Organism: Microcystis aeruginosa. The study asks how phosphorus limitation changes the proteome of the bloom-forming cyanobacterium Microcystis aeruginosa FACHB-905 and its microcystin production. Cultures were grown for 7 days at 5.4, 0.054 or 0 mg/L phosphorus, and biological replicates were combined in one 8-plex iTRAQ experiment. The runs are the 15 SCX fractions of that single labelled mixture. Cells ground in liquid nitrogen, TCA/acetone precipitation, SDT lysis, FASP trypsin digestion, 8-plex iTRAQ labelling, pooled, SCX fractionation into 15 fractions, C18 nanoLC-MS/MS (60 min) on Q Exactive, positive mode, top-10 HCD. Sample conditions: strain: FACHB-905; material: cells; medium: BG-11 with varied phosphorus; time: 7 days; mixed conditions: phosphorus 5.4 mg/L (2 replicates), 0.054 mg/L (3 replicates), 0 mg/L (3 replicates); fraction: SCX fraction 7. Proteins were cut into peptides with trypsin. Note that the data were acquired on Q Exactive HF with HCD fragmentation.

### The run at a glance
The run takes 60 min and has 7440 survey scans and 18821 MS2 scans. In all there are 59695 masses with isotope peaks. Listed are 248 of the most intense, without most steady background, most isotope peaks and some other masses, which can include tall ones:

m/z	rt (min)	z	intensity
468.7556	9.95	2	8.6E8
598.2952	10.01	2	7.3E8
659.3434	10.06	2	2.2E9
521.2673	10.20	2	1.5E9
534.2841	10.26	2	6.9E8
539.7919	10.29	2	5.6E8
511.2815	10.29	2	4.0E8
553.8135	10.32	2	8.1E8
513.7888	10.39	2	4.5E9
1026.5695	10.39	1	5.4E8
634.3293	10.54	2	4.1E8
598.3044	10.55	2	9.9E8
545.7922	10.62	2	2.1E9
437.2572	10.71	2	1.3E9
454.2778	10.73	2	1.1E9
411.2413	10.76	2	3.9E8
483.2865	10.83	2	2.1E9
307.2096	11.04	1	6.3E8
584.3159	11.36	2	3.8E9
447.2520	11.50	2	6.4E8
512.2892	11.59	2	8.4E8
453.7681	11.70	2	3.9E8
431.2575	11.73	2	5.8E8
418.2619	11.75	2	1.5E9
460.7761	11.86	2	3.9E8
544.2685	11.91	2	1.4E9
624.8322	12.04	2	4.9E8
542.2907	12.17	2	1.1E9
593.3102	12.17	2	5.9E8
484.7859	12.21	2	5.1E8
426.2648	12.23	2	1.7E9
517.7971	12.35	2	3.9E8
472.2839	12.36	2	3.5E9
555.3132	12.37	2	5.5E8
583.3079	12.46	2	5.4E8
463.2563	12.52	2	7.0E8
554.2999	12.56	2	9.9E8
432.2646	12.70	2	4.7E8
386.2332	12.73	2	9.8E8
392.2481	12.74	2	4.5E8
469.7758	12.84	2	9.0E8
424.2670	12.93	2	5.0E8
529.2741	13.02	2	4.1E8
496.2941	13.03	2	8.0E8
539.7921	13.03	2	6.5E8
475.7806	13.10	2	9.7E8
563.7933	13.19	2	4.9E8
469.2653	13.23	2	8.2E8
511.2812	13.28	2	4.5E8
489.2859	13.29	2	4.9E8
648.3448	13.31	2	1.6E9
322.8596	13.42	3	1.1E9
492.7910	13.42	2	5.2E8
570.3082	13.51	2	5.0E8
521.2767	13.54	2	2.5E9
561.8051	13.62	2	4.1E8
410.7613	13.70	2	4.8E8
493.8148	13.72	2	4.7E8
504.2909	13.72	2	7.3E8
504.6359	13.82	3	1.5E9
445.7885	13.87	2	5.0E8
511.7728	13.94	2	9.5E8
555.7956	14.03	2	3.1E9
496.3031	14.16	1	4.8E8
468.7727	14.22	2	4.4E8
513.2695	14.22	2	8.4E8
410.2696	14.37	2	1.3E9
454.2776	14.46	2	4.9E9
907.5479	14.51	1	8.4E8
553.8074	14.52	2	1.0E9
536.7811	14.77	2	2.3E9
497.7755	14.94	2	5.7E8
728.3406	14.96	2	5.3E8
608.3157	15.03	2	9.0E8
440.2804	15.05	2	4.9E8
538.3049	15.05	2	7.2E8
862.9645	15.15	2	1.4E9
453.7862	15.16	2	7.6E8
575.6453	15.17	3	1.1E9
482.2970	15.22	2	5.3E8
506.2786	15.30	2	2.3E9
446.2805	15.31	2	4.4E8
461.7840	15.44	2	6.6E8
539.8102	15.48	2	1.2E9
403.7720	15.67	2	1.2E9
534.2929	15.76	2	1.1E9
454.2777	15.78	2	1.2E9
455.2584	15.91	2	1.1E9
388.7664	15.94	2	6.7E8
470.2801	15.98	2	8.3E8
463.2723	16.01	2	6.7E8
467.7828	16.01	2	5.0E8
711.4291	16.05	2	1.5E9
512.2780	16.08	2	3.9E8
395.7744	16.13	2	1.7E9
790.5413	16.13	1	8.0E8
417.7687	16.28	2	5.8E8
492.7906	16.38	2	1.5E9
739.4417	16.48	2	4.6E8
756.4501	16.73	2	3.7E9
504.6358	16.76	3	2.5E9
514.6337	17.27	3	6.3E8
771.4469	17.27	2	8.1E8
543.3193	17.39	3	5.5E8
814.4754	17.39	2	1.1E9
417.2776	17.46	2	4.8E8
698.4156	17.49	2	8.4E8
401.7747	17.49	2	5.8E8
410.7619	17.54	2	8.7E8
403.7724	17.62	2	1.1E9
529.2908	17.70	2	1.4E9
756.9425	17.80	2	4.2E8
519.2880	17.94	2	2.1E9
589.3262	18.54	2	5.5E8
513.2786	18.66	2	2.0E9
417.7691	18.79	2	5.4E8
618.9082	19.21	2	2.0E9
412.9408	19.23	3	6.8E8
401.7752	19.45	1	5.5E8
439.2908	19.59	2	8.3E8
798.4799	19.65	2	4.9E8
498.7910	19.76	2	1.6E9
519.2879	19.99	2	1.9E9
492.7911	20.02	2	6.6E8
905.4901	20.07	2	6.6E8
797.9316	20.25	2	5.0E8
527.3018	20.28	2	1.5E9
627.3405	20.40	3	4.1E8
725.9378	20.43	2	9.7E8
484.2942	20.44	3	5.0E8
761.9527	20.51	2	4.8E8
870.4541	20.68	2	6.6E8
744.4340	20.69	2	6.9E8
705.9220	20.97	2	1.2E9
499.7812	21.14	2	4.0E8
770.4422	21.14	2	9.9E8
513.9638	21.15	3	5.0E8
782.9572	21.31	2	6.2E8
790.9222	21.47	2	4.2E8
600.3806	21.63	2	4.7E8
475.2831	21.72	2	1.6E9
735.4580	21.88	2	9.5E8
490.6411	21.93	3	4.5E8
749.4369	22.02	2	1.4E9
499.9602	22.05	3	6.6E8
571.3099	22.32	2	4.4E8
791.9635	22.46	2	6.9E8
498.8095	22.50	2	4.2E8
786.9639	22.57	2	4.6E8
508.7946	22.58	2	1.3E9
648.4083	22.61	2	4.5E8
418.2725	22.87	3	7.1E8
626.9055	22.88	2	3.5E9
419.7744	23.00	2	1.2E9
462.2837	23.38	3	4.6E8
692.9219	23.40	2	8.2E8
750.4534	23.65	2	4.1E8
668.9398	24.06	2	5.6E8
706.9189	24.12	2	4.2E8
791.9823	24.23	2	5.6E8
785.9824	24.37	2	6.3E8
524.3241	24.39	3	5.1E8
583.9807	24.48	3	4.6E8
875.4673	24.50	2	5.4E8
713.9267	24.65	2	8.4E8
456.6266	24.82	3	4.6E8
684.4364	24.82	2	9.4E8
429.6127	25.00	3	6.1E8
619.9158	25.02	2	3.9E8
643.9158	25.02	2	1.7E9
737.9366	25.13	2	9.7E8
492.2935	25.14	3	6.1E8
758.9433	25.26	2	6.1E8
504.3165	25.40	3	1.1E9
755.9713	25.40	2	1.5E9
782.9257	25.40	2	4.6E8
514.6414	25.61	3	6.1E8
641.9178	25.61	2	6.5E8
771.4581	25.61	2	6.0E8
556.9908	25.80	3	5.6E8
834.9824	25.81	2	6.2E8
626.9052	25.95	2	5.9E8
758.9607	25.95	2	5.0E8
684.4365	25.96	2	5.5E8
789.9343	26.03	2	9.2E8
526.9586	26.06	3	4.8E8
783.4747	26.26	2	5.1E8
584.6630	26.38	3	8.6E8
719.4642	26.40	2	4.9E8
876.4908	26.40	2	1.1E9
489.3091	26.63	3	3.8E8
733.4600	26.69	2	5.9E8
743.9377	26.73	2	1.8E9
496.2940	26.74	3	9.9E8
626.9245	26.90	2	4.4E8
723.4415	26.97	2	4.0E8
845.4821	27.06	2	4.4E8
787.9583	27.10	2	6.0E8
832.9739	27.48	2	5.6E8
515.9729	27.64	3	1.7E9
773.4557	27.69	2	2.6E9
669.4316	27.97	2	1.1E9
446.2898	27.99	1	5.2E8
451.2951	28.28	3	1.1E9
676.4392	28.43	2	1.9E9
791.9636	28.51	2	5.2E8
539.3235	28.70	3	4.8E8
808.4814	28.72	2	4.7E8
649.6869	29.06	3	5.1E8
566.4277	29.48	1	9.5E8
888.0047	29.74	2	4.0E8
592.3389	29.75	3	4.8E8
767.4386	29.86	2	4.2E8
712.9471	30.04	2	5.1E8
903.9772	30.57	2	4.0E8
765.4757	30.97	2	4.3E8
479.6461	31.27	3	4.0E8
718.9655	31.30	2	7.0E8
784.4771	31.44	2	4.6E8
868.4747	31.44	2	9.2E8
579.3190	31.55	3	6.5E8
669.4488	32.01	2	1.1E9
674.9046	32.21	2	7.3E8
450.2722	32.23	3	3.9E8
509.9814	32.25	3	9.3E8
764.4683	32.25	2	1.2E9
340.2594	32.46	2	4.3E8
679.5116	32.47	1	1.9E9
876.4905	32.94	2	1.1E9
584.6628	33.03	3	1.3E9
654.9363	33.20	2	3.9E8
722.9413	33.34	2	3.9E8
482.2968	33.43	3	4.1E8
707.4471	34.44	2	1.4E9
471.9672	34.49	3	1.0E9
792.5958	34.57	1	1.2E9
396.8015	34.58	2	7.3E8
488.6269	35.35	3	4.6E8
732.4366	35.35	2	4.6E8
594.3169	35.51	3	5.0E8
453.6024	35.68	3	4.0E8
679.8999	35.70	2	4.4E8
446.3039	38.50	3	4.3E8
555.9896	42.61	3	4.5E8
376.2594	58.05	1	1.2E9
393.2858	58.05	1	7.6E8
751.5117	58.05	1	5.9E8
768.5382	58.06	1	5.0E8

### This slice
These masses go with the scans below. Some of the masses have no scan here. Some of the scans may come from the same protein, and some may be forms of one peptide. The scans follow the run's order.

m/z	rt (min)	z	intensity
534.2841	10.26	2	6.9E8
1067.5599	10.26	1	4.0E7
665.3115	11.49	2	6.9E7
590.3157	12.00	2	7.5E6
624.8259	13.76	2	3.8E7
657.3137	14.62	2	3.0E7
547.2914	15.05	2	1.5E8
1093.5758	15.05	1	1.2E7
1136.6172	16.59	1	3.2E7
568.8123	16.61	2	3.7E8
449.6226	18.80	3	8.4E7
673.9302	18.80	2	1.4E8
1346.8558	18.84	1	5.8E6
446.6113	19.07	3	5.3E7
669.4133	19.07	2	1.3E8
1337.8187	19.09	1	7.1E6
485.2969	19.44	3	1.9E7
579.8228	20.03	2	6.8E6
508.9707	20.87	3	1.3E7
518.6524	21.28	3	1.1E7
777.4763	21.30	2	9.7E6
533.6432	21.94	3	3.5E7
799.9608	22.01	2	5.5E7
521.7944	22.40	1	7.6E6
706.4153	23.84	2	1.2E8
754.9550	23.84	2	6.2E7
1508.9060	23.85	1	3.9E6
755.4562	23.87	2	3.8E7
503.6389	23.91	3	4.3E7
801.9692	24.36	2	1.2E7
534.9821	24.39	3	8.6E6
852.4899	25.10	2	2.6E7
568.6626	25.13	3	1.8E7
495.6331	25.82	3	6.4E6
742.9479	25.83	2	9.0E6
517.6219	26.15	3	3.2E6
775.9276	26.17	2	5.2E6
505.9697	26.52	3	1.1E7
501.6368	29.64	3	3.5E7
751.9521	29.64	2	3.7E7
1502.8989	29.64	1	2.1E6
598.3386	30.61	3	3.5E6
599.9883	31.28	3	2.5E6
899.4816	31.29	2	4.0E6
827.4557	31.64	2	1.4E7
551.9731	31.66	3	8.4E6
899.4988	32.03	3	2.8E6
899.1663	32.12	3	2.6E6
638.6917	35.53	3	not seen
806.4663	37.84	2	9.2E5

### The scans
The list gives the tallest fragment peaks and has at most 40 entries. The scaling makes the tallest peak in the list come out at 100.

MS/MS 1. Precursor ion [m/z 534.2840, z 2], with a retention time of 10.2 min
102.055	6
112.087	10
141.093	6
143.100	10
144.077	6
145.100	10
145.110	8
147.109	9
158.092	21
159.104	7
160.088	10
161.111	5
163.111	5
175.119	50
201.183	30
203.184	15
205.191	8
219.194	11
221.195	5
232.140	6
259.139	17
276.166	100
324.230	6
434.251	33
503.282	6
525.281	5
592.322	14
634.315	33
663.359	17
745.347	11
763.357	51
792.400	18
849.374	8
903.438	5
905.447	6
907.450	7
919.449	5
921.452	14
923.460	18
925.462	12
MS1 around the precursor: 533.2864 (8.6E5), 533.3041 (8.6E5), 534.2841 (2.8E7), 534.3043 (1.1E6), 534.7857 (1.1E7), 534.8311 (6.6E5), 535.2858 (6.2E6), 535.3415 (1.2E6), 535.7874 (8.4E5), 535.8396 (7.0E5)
Peptide call: (itraq8)-ETGAETR (confidence 98%)
From: ATP-dependent 6-phosphofructokinase (pfkA, B0JY55)
Labelled peaks:
Imm-E 102.055
Imm-R-NH3 112.087
y1-NH3 158.092
y1 175.119
y2-NH3 259.139
y2 276.166
b1 434.251
precursor-H2O++ 525.281
b3 592.322
y6 634.315
b4 663.359
b5 792.400

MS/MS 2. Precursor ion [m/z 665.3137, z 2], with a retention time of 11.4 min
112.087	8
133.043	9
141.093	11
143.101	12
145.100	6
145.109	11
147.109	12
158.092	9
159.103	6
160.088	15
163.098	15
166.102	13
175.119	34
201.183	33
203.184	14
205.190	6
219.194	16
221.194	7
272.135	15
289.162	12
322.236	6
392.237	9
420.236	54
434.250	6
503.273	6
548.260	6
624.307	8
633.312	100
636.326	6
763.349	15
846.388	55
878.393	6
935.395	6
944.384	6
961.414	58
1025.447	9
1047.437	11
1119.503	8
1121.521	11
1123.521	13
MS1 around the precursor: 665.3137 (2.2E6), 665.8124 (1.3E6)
Peptide call: (itraq8)-DM(ox)GGTC(cam)VNR (confidence 99%)
From: Dihydrolipoyl dehydrogenase (MAE_50450, B0JWY0)
Labelled peaks:
Imm-R-NH3 112.087
Imm-C(cam) 133.043
y1-NH3 158.092
y1 175.119
y2-NH3 272.135
y2 289.162
b1 420.236
b2-CH4SO 503.273
y4 548.260
precursor-CH4SO++ 633.312
y7 763.349
y8-CH4SO 846.388
b6-CH4SO 878.393

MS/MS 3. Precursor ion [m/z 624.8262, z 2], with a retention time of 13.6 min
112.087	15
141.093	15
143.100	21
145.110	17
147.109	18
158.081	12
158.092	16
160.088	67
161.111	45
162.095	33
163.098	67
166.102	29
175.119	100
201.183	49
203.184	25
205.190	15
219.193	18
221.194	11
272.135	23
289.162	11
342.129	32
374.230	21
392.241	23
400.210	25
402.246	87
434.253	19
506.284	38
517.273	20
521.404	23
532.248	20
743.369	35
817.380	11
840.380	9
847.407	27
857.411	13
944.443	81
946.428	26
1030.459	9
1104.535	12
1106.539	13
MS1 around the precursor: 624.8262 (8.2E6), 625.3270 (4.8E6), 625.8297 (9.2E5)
Peptide call: (itraq8)-SNPEDINR (confidence 99%)
From: RND multidrug efflux transporter (MAE_36130, B0JNK5)
Labelled peaks:
Imm-R-NH3 112.087
y1-NH3 158.092
y1 175.119
y2-NH3 272.135
y2 289.162
internal PED 342.129
b1 392.241
y3 402.246
b2 506.284
y4 517.273
y6 743.369
y7-NH3 840.380
b5 847.407
y7 857.411

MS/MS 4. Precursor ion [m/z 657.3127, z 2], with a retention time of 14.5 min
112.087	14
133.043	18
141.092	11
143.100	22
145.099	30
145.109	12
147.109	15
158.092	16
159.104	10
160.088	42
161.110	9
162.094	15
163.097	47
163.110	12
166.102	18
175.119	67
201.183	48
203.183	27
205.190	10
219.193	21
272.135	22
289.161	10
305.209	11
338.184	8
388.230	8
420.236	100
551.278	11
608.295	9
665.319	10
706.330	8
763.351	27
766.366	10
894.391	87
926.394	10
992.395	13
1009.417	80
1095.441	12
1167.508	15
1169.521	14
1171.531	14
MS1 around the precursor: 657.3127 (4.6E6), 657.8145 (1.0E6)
Relative to scan 2, this peptide measures about 16.00 Da lighter. Recurring here: scan 2's b1, y1, y2 and y7.
Peptide call: (itraq8)-DMGGTC(cam)VNR (confidence 99%)
From: Dihydrolipoyl dehydrogenase (MAE_50450, B0JWY0)
Labelled peaks:
Imm-R-NH3 112.087
Imm-C(cam) 133.043
y1-NH3 158.092
y1 175.119
y2-NH3 272.135
y2 289.161
y3 388.230
b1 420.236
b2 551.278
b3 608.295
b4 665.319
y6 706.330
y7 763.351
b5 766.366
y8 894.391
b6 926.394

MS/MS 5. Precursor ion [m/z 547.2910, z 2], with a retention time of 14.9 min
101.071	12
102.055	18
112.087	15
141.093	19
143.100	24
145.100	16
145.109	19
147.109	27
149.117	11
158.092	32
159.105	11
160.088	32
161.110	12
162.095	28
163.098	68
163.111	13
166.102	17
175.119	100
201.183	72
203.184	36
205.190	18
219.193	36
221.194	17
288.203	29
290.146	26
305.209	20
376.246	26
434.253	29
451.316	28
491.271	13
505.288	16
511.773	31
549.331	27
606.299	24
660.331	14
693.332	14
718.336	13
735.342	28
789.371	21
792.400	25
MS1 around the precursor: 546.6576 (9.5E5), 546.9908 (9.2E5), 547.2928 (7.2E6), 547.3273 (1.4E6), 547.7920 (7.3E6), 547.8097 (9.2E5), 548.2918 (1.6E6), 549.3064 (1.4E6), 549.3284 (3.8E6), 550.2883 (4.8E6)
Peptide call: (itraq8)-EALGEDR (confidence 95%)
From: ATP-dependent 6-phosphofructokinase (pfkA, B0JY55)
Labelled peaks:
Imm-E 102.055
Imm-R-NH3 112.087
y1-NH3 158.092
y1 175.119
y2 290.146
b1 434.253
b2 505.288
y6 660.331

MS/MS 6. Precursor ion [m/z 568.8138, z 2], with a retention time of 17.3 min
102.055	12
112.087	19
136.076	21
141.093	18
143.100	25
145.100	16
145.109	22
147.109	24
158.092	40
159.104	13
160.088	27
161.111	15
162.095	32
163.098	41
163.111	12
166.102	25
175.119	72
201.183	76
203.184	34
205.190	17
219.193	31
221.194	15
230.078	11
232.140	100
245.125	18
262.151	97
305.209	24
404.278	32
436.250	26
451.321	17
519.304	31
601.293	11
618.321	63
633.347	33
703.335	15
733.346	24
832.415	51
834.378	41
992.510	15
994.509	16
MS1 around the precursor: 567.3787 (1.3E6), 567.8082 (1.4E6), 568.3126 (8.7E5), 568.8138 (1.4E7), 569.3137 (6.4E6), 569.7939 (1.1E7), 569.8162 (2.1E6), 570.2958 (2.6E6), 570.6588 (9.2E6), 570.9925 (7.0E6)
Peptide call: (itraq8)-VDNLESR (confidence 98%)
From: Porin type major outer membrane protein (MAE_06090, B0JPC0)
Labelled peaks:
Imm-E 102.055
Imm-R-NH3 112.087
y1-NH3 158.092
y1 175.119
y2-NH3 245.125
y2 262.151
whole tag 305.209
b1 404.278
b2 519.304
y5-NH3 601.293
y5 618.321
b3 633.347
y6 733.346

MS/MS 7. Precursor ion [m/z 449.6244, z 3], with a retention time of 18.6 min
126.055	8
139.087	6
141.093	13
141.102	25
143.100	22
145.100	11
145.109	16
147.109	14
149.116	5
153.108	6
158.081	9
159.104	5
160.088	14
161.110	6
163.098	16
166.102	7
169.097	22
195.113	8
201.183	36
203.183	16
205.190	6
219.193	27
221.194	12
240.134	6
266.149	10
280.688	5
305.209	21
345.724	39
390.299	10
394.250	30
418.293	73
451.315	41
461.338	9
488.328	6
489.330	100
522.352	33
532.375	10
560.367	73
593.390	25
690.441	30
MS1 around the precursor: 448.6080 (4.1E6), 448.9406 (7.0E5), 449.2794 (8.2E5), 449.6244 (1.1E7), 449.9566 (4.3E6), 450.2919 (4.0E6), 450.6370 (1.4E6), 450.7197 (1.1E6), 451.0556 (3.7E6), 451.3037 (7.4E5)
Peptide call: (itraq8)-LAAPPAAK(itraq8) (confidence 99%)
From: D-fructose 1,6-bisphosphatase class 2/sedoheptulose 1,7-bisphosphatase (MAE_30020, B0JKN5)
Labelled peaks:
internal AP-CO 141.102
internal AP 169.097
internal PP 195.113
internal AAP 240.134
internal APP 266.149
whole tag 305.209
y4++ 345.724
a1 390.299
y5++ 394.250
b1 418.293
y1 451.315
a2 461.338
b2 489.330
y2 522.352
a3 532.375
b3 560.367
y3 593.390
y4 690.441

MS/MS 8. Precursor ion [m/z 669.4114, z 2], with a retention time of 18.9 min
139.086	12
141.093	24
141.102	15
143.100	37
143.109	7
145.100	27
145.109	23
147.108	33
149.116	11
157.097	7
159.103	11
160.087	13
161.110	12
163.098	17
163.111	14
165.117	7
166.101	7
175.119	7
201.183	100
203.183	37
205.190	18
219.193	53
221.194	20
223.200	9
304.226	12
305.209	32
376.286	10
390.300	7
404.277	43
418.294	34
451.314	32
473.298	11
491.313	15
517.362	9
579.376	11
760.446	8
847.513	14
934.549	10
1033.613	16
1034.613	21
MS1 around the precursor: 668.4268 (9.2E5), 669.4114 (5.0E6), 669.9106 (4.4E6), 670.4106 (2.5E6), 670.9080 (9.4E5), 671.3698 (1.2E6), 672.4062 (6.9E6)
Peptide call: (itraq8)-VSPGLEK(itraq8) (confidence 90%)
From: Putative modulator of DNA gyrase (MAE_33690, B0JMA6)
Labelled peaks:
whole tag 305.209
a1 376.286
b1 404.277
y1 451.314
b2-H2O 473.298
b2 491.313
y5 847.513
y6 934.549

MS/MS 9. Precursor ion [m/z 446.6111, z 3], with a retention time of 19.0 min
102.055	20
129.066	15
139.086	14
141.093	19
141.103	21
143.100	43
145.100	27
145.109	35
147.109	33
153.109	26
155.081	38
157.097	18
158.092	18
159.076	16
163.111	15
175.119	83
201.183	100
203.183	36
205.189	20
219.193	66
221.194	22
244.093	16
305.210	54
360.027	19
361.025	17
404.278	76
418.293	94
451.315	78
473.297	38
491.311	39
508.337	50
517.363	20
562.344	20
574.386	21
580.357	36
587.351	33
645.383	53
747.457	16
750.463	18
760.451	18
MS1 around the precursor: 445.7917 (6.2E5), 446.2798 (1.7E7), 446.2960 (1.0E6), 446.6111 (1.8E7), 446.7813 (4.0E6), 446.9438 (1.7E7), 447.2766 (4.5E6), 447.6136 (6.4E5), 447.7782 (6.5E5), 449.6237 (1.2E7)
Same neutral mass as scan 8, in a different charge state and at about the same time. Recurring here: scan 8's b1, b2 and y1.
Peptide call: (itraq8)-VSPGLEK(itraq8) (confidence 99%)
From: Putative modulator of DNA gyrase (MAE_33690, B0JMA6)
Labelled peaks:
Imm-E 102.055
whole tag 305.210
b1 404.278
y1 451.315
b2-H2O 473.297
b2 491.311
y2-H2O 562.344
y2 580.357
b4 645.383
y4 750.463

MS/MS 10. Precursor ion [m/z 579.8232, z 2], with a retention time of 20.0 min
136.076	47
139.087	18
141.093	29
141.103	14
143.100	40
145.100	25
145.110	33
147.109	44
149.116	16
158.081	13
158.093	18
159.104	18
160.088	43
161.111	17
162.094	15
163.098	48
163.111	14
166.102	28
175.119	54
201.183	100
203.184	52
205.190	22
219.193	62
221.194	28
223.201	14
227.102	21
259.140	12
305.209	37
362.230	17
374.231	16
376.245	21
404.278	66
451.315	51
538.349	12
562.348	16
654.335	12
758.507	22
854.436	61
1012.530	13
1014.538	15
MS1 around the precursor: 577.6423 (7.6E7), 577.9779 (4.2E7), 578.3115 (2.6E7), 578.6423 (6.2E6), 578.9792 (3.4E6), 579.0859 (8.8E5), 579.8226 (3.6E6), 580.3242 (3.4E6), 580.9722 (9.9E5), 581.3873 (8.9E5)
Peptide call: (itraq8)-GFSSSLTR (confidence 90%)
From: DUF7734 domain-containing protein (MAE_42310, B0JS95)
Labelled peaks:
y1-NH3 158.093
y1 175.119
y2-NH3 259.140
b1 362.230

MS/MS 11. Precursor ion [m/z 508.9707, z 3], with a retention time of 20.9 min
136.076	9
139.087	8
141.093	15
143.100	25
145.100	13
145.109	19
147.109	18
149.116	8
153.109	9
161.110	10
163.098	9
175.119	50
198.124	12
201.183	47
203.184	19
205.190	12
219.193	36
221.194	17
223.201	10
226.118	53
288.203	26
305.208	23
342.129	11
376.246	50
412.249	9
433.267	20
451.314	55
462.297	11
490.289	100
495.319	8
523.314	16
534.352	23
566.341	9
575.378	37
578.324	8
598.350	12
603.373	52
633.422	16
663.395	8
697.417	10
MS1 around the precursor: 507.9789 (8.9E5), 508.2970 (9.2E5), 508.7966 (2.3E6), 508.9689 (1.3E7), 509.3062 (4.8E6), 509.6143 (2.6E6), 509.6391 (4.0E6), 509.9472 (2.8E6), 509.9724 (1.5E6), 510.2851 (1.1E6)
Peptide call: (itraq8)-AGGIPQVM(ox)K(itraq8) (confidence 99%)
From: Dihydroxy-acid dehydratase (ilvD, B0JJP7)
Labelled peaks:
whole tag 305.208
b1 376.246
b2 433.267
y1 451.314
a3 462.297
b3 490.289
y2-CH4SO 534.352
a4 575.378
y2 598.350
b4 603.373
y3-CH4SO 633.422
y3 697.417

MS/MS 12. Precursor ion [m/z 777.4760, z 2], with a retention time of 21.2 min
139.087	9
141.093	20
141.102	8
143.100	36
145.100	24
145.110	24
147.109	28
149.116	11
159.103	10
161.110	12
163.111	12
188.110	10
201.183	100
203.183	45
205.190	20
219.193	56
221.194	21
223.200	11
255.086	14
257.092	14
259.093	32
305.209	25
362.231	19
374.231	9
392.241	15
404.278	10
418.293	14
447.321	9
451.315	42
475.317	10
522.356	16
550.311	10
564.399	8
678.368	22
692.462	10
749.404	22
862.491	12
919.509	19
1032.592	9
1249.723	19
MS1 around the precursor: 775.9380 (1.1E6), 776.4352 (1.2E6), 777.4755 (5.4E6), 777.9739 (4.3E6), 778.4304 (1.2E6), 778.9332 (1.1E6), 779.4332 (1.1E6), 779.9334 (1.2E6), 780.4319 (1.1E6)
Peptide call: (itraq8)-SSAQALGIAK(itraq8) (confidence 99%)
From: Putative modulator of DNA gyrase (MAE_33690, B0JMA6)
Labelled peaks:
whole tag 305.209
b1 392.241
y1 451.315
y2 522.356
b3 550.311
b4 678.368
y4 692.462
b5 749.404
b6 862.491
b7 919.509
b8 1032.592

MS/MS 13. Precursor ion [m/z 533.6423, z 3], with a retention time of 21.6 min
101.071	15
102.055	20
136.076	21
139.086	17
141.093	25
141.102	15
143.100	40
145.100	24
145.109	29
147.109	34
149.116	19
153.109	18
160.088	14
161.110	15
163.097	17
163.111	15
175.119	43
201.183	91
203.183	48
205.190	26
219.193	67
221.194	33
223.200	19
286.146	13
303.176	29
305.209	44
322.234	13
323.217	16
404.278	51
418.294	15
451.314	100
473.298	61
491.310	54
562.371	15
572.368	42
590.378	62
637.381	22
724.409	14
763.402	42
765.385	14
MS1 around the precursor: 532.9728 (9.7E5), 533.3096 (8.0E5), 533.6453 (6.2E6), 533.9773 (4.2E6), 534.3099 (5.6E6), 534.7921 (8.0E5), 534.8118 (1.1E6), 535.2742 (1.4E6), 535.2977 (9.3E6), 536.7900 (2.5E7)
Peptide call: (itraq8)-VSVIGDSGEK(itraq8) (confidence 99%)
From: Dihydrolipoyl dehydrogenase (MAE_50450, B0JWY0)
Labelled peaks:
Imm-E 102.055
whole tag 305.209
b1 404.278
y1 451.314
b2-H2O 473.298
b2 491.310
b3-H2O 572.368
b3 590.378
y3 637.381
y4 724.409

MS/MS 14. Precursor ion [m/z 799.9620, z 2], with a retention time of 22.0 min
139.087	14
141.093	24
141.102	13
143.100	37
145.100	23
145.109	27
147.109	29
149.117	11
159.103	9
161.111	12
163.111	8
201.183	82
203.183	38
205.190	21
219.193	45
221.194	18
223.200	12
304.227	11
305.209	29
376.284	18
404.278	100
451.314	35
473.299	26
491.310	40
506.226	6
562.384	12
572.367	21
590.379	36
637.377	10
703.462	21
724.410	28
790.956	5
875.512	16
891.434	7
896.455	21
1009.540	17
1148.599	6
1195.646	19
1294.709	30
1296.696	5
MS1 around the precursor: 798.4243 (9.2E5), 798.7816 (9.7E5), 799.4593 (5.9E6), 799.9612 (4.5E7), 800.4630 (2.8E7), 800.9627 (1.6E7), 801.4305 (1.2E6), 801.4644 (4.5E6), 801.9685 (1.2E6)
The same neutral mass as scan 13, at another charge and at about the same time. Recurring here: that scan's b1, b2, b3, y1, y3 and y4.
Peptide call: (itraq8)-VSVIGDSGEK(itraq8) (confidence 99%)
From: Dihydrolipoyl dehydrogenase (MAE_50450, B0JWY0)
Labelled peaks:
whole tag 305.209
a1 376.284
b1 404.278
y1 451.314
b2-H2O 473.299
b2 491.310
a3 562.384
b3-H2O 572.367
b3 590.379
y3 637.377
b4 703.462
y4 724.410
precursor-H2O++ 790.956
b6 875.512
y6 896.455
y7 1009.540
b9 1148.599
y9 1195.646

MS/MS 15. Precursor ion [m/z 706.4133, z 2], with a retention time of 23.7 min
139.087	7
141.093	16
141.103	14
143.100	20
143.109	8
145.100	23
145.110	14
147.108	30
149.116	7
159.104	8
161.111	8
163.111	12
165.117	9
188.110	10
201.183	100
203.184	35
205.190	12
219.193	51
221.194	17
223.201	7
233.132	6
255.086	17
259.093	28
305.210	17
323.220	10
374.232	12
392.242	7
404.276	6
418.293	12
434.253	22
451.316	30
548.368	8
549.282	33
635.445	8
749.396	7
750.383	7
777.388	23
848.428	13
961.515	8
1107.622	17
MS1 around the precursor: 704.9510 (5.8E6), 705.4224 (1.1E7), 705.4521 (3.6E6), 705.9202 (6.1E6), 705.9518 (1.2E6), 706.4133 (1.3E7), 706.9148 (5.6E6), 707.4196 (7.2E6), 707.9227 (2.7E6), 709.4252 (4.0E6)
Peptide call: (itraq8)-EDLDALK(itraq8) (confidence 60%) or anything else (confidence 40%)
From: Porin type major outer membrane protein (MAE_06090, B0JPC0), if the peptide is right
Labelled peaks:
whole tag 305.210
b1 434.253
y1 451.316
b2 549.282
y3 635.445
a4 749.396
b4 777.388
b5 848.428
b6 961.515

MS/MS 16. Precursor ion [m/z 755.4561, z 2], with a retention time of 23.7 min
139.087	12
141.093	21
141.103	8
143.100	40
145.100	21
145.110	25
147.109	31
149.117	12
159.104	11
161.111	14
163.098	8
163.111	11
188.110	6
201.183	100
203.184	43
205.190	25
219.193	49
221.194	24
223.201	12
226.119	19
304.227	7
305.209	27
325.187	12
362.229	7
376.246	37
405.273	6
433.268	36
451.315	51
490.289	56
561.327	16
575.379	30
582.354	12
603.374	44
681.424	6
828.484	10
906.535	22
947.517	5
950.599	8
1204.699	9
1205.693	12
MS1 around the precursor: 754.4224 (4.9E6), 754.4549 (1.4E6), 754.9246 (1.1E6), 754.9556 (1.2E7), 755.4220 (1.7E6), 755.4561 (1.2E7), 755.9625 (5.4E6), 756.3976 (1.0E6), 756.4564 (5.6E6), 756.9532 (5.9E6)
Peptide call: (itraq8)-AGGIPQVMK(itraq8) via the M+1 peak (confidence 99%)
From: Dihydroxy-acid dehydratase (ilvD, B0JJP7)
Labelled peaks:
whole tag 305.209
internal PQV 325.187
b1 376.246
a2 405.273
b2 433.268
y1 451.315
b3 490.289
a4 575.379
y2 582.354
b4 603.374
y3 681.424
b6 828.484
y5 906.535

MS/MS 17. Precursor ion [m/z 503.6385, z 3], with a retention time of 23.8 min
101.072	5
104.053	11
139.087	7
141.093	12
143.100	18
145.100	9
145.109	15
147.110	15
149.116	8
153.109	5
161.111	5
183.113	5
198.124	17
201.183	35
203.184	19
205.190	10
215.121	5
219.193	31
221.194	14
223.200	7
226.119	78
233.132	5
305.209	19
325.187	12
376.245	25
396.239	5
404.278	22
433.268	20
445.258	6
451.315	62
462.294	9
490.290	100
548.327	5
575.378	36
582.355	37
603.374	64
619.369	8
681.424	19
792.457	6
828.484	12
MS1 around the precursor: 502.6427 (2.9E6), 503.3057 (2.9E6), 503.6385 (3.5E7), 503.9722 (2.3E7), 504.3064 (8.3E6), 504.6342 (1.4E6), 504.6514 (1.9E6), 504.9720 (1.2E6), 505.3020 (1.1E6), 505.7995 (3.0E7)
Against scan 11, this peptide measures about 16.00 Da lighter. The peaks in common include scan 11's b1, b2, b3, b4 and y1. Shifted by that mass: scan 11's y2 to 582.355, y3 to 681.424.
Peptide call: (itraq8)-AGGIPQVMK(itraq8) (confidence 99%)
From: Dihydroxy-acid dehydratase (ilvD, B0JJP7)
Labelled peaks:
Imm-Q 101.072
Imm-M 104.053
internal PQ-CO 198.124
internal PQ 226.119
whole tag 305.209
internal PQV 325.187
b1 376.245
b2 433.268
y5-NH3++ 445.258
y1 451.315
a3 462.294
b3 490.290
a4 575.378
y2 582.355
b4 603.374
y3 681.424
y4-NH3 792.457
b6 828.484

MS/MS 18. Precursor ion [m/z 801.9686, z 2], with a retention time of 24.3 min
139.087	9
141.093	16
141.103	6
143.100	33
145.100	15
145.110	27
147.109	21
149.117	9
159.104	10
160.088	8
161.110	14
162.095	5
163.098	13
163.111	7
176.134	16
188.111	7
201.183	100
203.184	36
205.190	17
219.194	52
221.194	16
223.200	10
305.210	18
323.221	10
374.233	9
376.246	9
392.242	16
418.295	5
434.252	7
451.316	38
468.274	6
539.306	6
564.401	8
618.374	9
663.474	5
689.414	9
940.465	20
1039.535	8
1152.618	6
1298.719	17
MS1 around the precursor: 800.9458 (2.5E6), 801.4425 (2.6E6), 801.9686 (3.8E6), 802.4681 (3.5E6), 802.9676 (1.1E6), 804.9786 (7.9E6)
Peptide call: (itraq8)-SFTGQDVLK(itraq8) (confidence 99%)
From: Porin type major outer membrane protein (MAE_06090, B0JPC0)
Labelled peaks:
whole tag 305.210
b1 392.242
y1 451.316
b2 539.306
y2 564.401
y3 663.474
b6 940.465
b7 1039.535
b8 1152.618

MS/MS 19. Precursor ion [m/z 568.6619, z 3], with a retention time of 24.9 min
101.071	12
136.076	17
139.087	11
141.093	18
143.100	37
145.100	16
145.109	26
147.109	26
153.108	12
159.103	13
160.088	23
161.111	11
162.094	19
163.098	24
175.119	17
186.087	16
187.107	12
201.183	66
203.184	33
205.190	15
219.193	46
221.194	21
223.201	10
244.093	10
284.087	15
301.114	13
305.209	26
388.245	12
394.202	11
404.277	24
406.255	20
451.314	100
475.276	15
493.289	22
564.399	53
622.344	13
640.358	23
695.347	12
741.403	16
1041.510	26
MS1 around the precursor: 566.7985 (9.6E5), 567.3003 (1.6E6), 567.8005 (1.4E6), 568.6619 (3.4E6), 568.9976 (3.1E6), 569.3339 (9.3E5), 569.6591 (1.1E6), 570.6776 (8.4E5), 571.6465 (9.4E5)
Compared with scan 18, the neutral mass is about 101.04 Da heavier. The peaks in common include that scan's y1 and y2. Moved by the same mass: scan 18's b1 to 493.289 (b2 here), b2 to 640.358 (b3 here), b6 to 1041.510 (b7 here).
Peptide call: (itraq8)-TSFTGQDVLK(itraq8) (confidence 99%)
From: Porin type major outer membrane protein (MAE_06090, B0JPC0)
Labelled peaks:
Imm-Q 101.071
internal GQD 301.114
whole tag 305.209
b1 406.255
y1 451.314
b2-H2O 475.276
b2 493.289
y2 564.399
b3-H2O 622.344
b3 640.358
b4 741.403
b7 1041.510

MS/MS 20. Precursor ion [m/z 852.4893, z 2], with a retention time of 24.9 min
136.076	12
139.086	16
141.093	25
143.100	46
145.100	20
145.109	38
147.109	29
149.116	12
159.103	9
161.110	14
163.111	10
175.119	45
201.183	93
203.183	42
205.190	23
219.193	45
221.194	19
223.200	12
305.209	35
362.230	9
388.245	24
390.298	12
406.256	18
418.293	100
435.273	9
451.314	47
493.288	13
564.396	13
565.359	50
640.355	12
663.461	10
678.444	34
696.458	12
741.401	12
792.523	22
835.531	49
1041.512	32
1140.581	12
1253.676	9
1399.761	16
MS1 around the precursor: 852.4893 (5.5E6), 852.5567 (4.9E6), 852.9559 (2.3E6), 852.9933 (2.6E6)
Same neutral mass as scan 19, in a different charge state and at about the same time. The peaks in common include scan 19's b1, b2, b3, b4, b7, y1 and y2.
Peptide call: (itraq8)-TSFTGQDVLK(itraq8) (confidence 99%)
From: Porin type major outer membrane protein (MAE_06090, B0JPC0)
Labelled peaks:
whole tag 305.209
b1 406.256
y1 451.314
b2 493.288
y2 564.396
b3 640.355
y3 663.461
b4 741.401
b7 1041.512
b8 1140.581

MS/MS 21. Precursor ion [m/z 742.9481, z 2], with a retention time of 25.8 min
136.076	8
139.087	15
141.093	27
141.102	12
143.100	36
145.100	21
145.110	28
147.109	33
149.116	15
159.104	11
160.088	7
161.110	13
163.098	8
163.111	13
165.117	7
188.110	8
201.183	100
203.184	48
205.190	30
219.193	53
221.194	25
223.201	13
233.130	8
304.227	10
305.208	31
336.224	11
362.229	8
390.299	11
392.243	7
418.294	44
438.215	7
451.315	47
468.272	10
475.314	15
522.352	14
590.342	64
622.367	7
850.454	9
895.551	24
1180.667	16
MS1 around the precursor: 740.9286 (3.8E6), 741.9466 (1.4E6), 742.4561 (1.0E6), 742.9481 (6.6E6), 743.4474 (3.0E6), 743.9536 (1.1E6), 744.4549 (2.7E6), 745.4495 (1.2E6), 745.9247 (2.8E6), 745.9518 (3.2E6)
Peptide call: (itraq8)-LGDPYLAK(itraq8) (confidence 99%)
From: Putative proteasome-type protease (MAE_33890, B0JMC6)
Labelled peaks:
Imm-Y 136.076
whole tag 305.208
a1 390.299
b1 418.294
y1 451.315
b2 475.314
y2 522.352
b3 590.342
b5 850.454
y5 895.551

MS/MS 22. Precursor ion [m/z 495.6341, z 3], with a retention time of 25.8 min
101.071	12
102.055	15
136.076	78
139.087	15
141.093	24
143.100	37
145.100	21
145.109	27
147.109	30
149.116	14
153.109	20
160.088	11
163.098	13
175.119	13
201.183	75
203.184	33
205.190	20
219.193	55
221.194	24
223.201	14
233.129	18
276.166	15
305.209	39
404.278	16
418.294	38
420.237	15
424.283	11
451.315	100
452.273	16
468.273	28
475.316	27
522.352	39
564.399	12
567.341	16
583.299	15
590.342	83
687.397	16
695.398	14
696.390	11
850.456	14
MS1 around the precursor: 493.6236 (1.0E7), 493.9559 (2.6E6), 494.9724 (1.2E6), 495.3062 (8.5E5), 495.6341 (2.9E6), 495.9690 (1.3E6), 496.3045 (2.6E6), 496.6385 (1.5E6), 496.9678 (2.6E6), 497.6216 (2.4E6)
Same neutral mass as scan 21, in a different charge state and at about the same time. Shared peaks include scan 21's b1, b2, b3, b5, y1 and y2.
Peptide call: (itraq8)-LGDPYLAK(itraq8) (confidence 99%)
From: Putative proteasome-type protease (MAE_33890, B0JMC6)
Labelled peaks:
Imm-Y 136.076
whole tag 305.209
b1 418.294
y1 451.315
b2 475.316
y2 522.352
b3 590.342
b4 687.397
b5 850.456

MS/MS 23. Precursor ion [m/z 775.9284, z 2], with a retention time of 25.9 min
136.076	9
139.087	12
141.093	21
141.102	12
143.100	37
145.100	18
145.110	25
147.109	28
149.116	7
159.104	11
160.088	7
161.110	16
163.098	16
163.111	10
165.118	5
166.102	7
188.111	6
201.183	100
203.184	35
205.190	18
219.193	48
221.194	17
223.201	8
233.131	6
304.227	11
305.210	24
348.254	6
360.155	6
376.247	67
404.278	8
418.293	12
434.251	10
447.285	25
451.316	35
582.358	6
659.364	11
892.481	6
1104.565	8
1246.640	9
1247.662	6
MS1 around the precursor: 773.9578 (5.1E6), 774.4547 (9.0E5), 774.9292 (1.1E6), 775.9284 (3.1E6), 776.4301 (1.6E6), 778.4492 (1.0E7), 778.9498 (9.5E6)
Peptide call: (itraq8)-AAPDFYMK(itraq8) (confidence 99%)
From: D-fructose 1,6-bisphosphatase class 2/sedoheptulose 1,7-bisphosphatase (MAE_30020, B0JKN5)
Labelled peaks:
Imm-Y 136.076
whole tag 305.210
a1 348.254
internal PDF 360.155
b1 376.247
b2 447.285
y1 451.316
y2 582.358
b4 659.364
y4 892.481
y6 1104.565

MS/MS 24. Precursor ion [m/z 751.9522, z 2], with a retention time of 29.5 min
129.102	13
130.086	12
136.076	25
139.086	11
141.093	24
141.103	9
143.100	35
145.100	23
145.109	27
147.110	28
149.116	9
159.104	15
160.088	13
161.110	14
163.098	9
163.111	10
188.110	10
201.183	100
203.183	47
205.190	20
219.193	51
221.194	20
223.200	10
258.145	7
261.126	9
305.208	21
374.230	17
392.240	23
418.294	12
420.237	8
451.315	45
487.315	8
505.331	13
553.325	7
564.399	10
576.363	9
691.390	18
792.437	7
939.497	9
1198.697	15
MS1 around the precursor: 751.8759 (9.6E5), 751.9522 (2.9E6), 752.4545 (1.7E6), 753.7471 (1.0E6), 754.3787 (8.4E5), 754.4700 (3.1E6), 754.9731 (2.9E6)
Peptide call: (itraq8)-SIADTFIK(itraq8) (confidence 99%)
From: RND multidrug efflux transporter (MAE_36130, B0JNK5)
Labelled peaks:
whole tag 305.208
b1 392.240
y1 451.315
b2-H2O 487.315
b2 505.331
y2 564.399
b3 576.363
b4 691.390
b5 792.437
b6 939.497

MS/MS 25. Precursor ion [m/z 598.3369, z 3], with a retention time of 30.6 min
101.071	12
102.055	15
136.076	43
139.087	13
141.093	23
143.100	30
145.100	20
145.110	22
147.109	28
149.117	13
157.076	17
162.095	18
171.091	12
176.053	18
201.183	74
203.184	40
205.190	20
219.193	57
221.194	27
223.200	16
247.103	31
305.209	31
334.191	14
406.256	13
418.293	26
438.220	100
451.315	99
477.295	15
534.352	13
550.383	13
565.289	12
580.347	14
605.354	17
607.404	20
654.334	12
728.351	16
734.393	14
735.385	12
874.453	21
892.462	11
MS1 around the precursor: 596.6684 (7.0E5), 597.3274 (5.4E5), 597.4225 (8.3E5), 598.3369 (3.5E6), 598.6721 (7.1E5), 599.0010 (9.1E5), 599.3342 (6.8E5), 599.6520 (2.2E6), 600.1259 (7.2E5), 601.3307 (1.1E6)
Peptide call: (itraq8)-TAQEASFFGVK(itraq8) (confidence 99%)
From: Putative modulator of DNA gyrase (MAE_33690, B0JMA6)
Labelled peaks:
Imm-Q 101.071
Imm-E 102.055
whole tag 305.209
b1 406.256
y1 451.315
b2 477.295
y2 550.383
b3 605.354
y3 607.404
b4 734.393
b6-H2O 874.453
b6 892.462

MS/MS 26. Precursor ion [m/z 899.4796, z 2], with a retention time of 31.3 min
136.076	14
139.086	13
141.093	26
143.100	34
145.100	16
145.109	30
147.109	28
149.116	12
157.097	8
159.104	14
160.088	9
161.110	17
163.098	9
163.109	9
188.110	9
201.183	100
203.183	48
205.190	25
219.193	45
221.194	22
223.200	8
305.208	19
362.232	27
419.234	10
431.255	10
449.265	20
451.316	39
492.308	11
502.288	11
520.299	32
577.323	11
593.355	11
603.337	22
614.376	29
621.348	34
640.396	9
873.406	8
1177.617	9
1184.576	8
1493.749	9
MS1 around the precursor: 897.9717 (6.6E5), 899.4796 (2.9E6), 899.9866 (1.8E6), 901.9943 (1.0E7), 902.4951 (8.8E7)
Peptide call: (itraq8)-GSATPFGFDYK(itraq8) (confidence 99%)
From: Porin type major outer membrane protein (MAE_06090, B0JPC0)
Labelled peaks:
Imm-Y 136.076
whole tag 305.208
b1 362.232
b2-H2O 431.255
b2 449.265
y1 451.316
a3 492.308
b3-H2O 502.288
b3 520.299
a4 593.355
b4-H2O 603.337
y2 614.376
b4 621.348
y7 1177.617
b9 1184.576

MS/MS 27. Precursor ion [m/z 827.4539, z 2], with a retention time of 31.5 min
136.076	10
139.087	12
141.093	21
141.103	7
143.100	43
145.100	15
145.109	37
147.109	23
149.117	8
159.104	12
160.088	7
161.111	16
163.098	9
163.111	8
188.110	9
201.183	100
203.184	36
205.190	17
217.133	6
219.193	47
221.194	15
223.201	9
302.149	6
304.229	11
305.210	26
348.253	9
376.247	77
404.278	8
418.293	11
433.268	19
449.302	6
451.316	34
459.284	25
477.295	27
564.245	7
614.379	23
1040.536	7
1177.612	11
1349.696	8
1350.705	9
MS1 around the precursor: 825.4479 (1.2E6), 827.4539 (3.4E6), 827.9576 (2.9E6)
Against scan 26, this peptide measures about 144.05 Da lighter. Recurring here: scan 26's y1, y2 and y7. Shifted by that mass: that scan's b3 to 376.247 (b1 here), b4 to 477.295 (b2 here), b9 to 1040.536 (b7 here).
Peptide call: (itraq8)-ATPFGFDYK(itraq8) (confidence 98%)
From: Porin type major outer membrane protein (MAE_06090, B0JPC0)
Labelled peaks:
Imm-Y 136.076
internal PFG 302.149
whole tag 305.210
a1 348.253
b1 376.247
a2 449.302
y1 451.316
b2-H2O 459.284
b2 477.295
internal PFGFD 564.245
y2 614.379
b7 1040.536
y7 1177.612

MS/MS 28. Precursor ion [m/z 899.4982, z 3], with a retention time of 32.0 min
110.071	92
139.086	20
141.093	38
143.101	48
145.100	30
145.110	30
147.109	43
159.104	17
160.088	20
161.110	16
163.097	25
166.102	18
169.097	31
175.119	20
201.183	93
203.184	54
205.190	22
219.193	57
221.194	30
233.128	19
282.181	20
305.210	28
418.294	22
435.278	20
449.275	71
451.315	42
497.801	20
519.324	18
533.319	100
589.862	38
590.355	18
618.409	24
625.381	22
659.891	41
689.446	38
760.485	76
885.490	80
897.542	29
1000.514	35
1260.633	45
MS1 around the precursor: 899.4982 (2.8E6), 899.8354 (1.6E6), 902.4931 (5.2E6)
Peptide call: (itraq8)-SLLAAHPAIASVPYN(deam)GLGQQQVR via the M+1 peak (confidence 90%)
From: Putative modulator of DNA gyrase (MAE_33690, B0JMA6)
Labelled peaks:
Imm-H 110.071
internal PA 169.097
y1 175.119
internal PAI 282.181
whole tag 305.210
b6++ 449.275
b7++ 497.801
b8++ 533.319
b9++ 589.862
b3 618.409
b10++ 625.381
b11-H2O++ 659.891
b4 689.446
b5 760.485
y8 885.490
b6 897.542
y9 1000.514
y11 1260.633

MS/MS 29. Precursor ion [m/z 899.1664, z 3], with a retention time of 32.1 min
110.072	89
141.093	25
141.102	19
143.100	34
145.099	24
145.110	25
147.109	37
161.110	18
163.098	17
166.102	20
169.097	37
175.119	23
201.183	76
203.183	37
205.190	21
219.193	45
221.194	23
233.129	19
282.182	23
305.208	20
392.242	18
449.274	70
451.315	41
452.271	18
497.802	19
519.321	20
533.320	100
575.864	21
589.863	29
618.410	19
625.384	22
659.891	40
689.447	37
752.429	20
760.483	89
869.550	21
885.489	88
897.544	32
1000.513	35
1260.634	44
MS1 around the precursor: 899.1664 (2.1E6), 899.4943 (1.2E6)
Peptide call: (itraq8)-SLLAAHPAIASVPYN(deam)GLGQQQVR (confidence 98%)
From: Putative modulator of DNA gyrase (MAE_33690, B0JMA6)
Labelled peaks:
Imm-H 110.072
internal PA-CO 141.102
internal PA 169.097
y1 175.119
internal PAI 282.182
b1 392.242
b6++ 449.274
b7++ 497.802
b8++ 533.320
b9++ 589.863
b3 618.410
b10++ 625.384
b11-H2O++ 659.891
b4 689.447
b5 760.483
a6 869.550
y8 885.489
b6 897.544
y9 1000.513
y11 1260.634

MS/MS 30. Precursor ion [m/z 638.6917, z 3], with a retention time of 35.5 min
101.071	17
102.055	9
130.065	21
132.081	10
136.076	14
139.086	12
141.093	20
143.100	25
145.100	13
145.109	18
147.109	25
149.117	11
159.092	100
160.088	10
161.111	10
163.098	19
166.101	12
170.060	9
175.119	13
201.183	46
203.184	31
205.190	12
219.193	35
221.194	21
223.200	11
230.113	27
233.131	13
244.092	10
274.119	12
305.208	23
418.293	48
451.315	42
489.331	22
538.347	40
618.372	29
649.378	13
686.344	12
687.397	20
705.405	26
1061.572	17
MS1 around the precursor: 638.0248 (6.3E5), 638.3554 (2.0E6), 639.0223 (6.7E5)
Peptide call: (itraq8)-LAESLQDWQSK(itraq8) via the M+1 peak (confidence 99%)
From: Tetratricopeptide repeat protein (MAE_20820, B0JXS7)
Labelled peaks:
Imm-Q 101.071
Imm-E 102.055
Imm-W 159.092
internal QD 244.092
whole tag 305.208
b1 418.293
y1 451.315
b2 489.331
y2 538.347
b3 618.372
y3-NH3 649.378
b4-H2O 687.397
b4 705.405
b7 1061.572

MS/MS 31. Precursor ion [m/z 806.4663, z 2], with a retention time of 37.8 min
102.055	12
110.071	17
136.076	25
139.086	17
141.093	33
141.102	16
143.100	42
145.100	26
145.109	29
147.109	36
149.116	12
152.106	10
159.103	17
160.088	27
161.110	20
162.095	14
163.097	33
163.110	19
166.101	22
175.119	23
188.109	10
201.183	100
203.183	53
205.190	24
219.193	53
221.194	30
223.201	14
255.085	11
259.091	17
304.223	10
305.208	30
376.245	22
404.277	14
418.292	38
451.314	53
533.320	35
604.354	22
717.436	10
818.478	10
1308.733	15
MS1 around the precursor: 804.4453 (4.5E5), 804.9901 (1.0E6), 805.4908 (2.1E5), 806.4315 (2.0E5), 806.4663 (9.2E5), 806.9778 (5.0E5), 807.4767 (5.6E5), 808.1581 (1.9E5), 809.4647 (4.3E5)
Peptide call: (itraq8)-LDAIEDSLK(itraq8) (confidence 70%) or anything else (confidence 30%)
From: Nuclease SbcCD subunit C (MAE_36930, B0JNT5), if the peptide is right
Labelled peaks:
Imm-E 102.055
whole tag 305.208
b1 418.292
y1 451.314
b2 533.320
b3 604.354
b4 717.436

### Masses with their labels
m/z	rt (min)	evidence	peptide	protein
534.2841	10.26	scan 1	(itraq8)-ETGAETR	pfkA
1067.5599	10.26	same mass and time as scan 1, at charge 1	(itraq8)-ETGAETR	pfkA
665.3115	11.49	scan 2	(itraq8)-DM(ox)GGTC(cam)VNR	Dihydrolipoyl dehydrogenase (B0JWY0)
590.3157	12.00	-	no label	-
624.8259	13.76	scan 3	(itraq8)-SNPEDINR	RND multidrug efflux transporter (B0JNK5)
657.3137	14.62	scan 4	(itraq8)-DMGGTC(cam)VNR	Dihydrolipoyl dehydrogenase (B0JWY0)
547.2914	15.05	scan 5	(itraq8)-EALGEDR	pfkA
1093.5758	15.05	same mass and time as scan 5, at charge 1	(itraq8)-EALGEDR	pfkA
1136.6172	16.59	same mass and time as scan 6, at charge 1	(itraq8)-VDNLESR	Porin type major outer membrane protein (B0JPC0)
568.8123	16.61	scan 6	(itraq8)-VDNLESR	Porin type major outer membrane protein (B0JPC0)
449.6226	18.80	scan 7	(itraq8)-LAAPPAAK(itraq8)	MAE_30020
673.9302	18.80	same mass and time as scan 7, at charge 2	(itraq8)-LAAPPAAK(itraq8)	MAE_30020
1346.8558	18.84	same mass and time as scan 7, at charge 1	(itraq8)-LAAPPAAK(itraq8)	MAE_30020
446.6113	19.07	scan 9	(itraq8)-VSPGLEK(itraq8)	Putative modulator of DNA gyrase (B0JMA6)
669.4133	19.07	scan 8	(itraq8)-VSPGLEK(itraq8)	Putative modulator of DNA gyrase (B0JMA6)
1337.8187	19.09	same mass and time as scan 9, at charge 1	(itraq8)-VSPGLEK(itraq8)	Putative modulator of DNA gyrase (B0JMA6)
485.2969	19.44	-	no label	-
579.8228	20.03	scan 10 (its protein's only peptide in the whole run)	(itraq8)-GFSSSLTR	DUF7734 domain-containing protein (B0JS95) (rests on one peptide)
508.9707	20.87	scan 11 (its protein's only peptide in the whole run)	(itraq8)-AGGIPQVM(ox)K(itraq8)	ilvD (rests on one peptide)
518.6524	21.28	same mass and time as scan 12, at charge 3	(itraq8)-SSAQALGIAK(itraq8)	Putative modulator of DNA gyrase (B0JMA6)
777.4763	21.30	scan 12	(itraq8)-SSAQALGIAK(itraq8)	Putative modulator of DNA gyrase (B0JMA6)
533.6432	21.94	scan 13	(itraq8)-VSVIGDSGEK(itraq8)	Dihydrolipoyl dehydrogenase (B0JWY0)
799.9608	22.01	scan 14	(itraq8)-VSVIGDSGEK(itraq8)	Dihydrolipoyl dehydrogenase (B0JWY0)
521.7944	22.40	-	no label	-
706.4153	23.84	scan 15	(itraq8)-EDLDALK(itraq8) (uncertain)	Porin type major outer membrane protein (B0JPC0), if the peptide is right
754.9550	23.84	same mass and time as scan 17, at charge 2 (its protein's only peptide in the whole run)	(itraq8)-AGGIPQVMK(itraq8)	ilvD (rests on one peptide)
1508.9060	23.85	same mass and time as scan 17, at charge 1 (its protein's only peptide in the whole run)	(itraq8)-AGGIPQVMK(itraq8)	ilvD (rests on one peptide)
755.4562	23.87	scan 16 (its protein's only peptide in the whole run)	(itraq8)-AGGIPQVMK(itraq8) via the M+1 peak	ilvD (rests on one peptide)
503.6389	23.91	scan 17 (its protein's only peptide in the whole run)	(itraq8)-AGGIPQVMK(itraq8)	ilvD (rests on one peptide)
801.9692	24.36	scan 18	(itraq8)-SFTGQDVLK(itraq8)	Porin type major outer membrane protein (B0JPC0)
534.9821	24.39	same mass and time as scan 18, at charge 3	(itraq8)-SFTGQDVLK(itraq8)	Porin type major outer membrane protein (B0JPC0)
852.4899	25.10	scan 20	(itraq8)-TSFTGQDVLK(itraq8)	Porin type major outer membrane protein (B0JPC0)
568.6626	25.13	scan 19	(itraq8)-TSFTGQDVLK(itraq8)	Porin type major outer membrane protein (B0JPC0)
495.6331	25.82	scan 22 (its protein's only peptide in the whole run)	(itraq8)-LGDPYLAK(itraq8)	Putative proteasome-type protease (B0JMC6) (rests on one peptide)
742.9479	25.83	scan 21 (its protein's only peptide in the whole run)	(itraq8)-LGDPYLAK(itraq8)	Putative proteasome-type protease (B0JMC6) (rests on one peptide)
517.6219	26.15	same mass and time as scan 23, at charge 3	(itraq8)-AAPDFYMK(itraq8)	MAE_30020
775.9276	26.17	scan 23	(itraq8)-AAPDFYMK(itraq8)	MAE_30020
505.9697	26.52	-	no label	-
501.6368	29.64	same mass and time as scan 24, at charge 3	(itraq8)-SIADTFIK(itraq8)	RND multidrug efflux transporter (B0JNK5)
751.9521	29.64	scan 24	(itraq8)-SIADTFIK(itraq8)	RND multidrug efflux transporter (B0JNK5)
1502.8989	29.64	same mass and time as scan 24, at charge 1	(itraq8)-SIADTFIK(itraq8)	RND multidrug efflux transporter (B0JNK5)
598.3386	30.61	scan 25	(itraq8)-TAQEASFFGVK(itraq8)	Putative modulator of DNA gyrase (B0JMA6)
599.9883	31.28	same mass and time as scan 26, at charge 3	(itraq8)-GSATPFGFDYK(itraq8)	Porin type major outer membrane protein (B0JPC0)
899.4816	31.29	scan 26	(itraq8)-GSATPFGFDYK(itraq8)	Porin type major outer membrane protein (B0JPC0)
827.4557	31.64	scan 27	(itraq8)-ATPFGFDYK(itraq8)	Porin type major outer membrane protein (B0JPC0)
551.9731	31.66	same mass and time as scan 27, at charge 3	(itraq8)-ATPFGFDYK(itraq8)	Porin type major outer membrane protein (B0JPC0)
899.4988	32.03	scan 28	(itraq8)-SLLAAHPAIASVPYN(deam)GLGQQQVR via the M+1 peak	Putative modulator of DNA gyrase (B0JMA6)
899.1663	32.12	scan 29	(itraq8)-SLLAAHPAIASVPYN(deam)GLGQQQVR	Putative modulator of DNA gyrase (B0JMA6)
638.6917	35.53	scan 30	(itraq8)-LAESLQDWQSK(itraq8) via the M+1 peak	Tetratricopeptide repeat protein (B0JXS7)
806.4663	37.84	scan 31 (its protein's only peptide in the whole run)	(itraq8)-LDAIEDSLK(itraq8) (uncertain)	Nuclease SbcCD subunit C (B0JNT5), if the peptide is right (rests on one peptide)

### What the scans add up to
- Scans 1 and 5: 2 peptides of ATP-dependent 6-phosphofructokinase (pfkA, B0JY55). These scans cover residues 251-257 and 272-278 of its 360 residues.
- Scans 2, 4, 13 and 14: 2 peptides of Dihydrolipoyl dehydrogenase (MAE_50450, B0JWY0). These scans cover residues 47-55 and 135-144 of its 485 residues.
- Scans 3 and 24: 2 peptides of RND multidrug efflux transporter (MAE_36130, B0JNK5). These scans cover residues 4-11 and 787-794 of its 1100 residues.
- Scans 6, 18, 19, 20, 26 and 27: 5 peptides of Porin type major outer membrane protein (MAE_06090, B0JPC0). These scans cover residues 175-181, 229-238 and 244-254 of its 616 residues. Scan 15 may belong here too.
- Scans 7 and 23: 2 peptides of D-fructose 1,6-bisphosphatase class 2/sedoheptulose 1,7-bisphosphatase (MAE_30020, B0JKN5). These scans cover residues 126-133 and 135-142 of its 345 residues.
- Scans 8, 9, 12, 25, 28 and 29: 4 peptides of Putative modulator of DNA gyrase (MAE_33690, B0JMA6). These scans cover residues 13-22, 83-93, 133-155 and 196-202 of its 447 residues.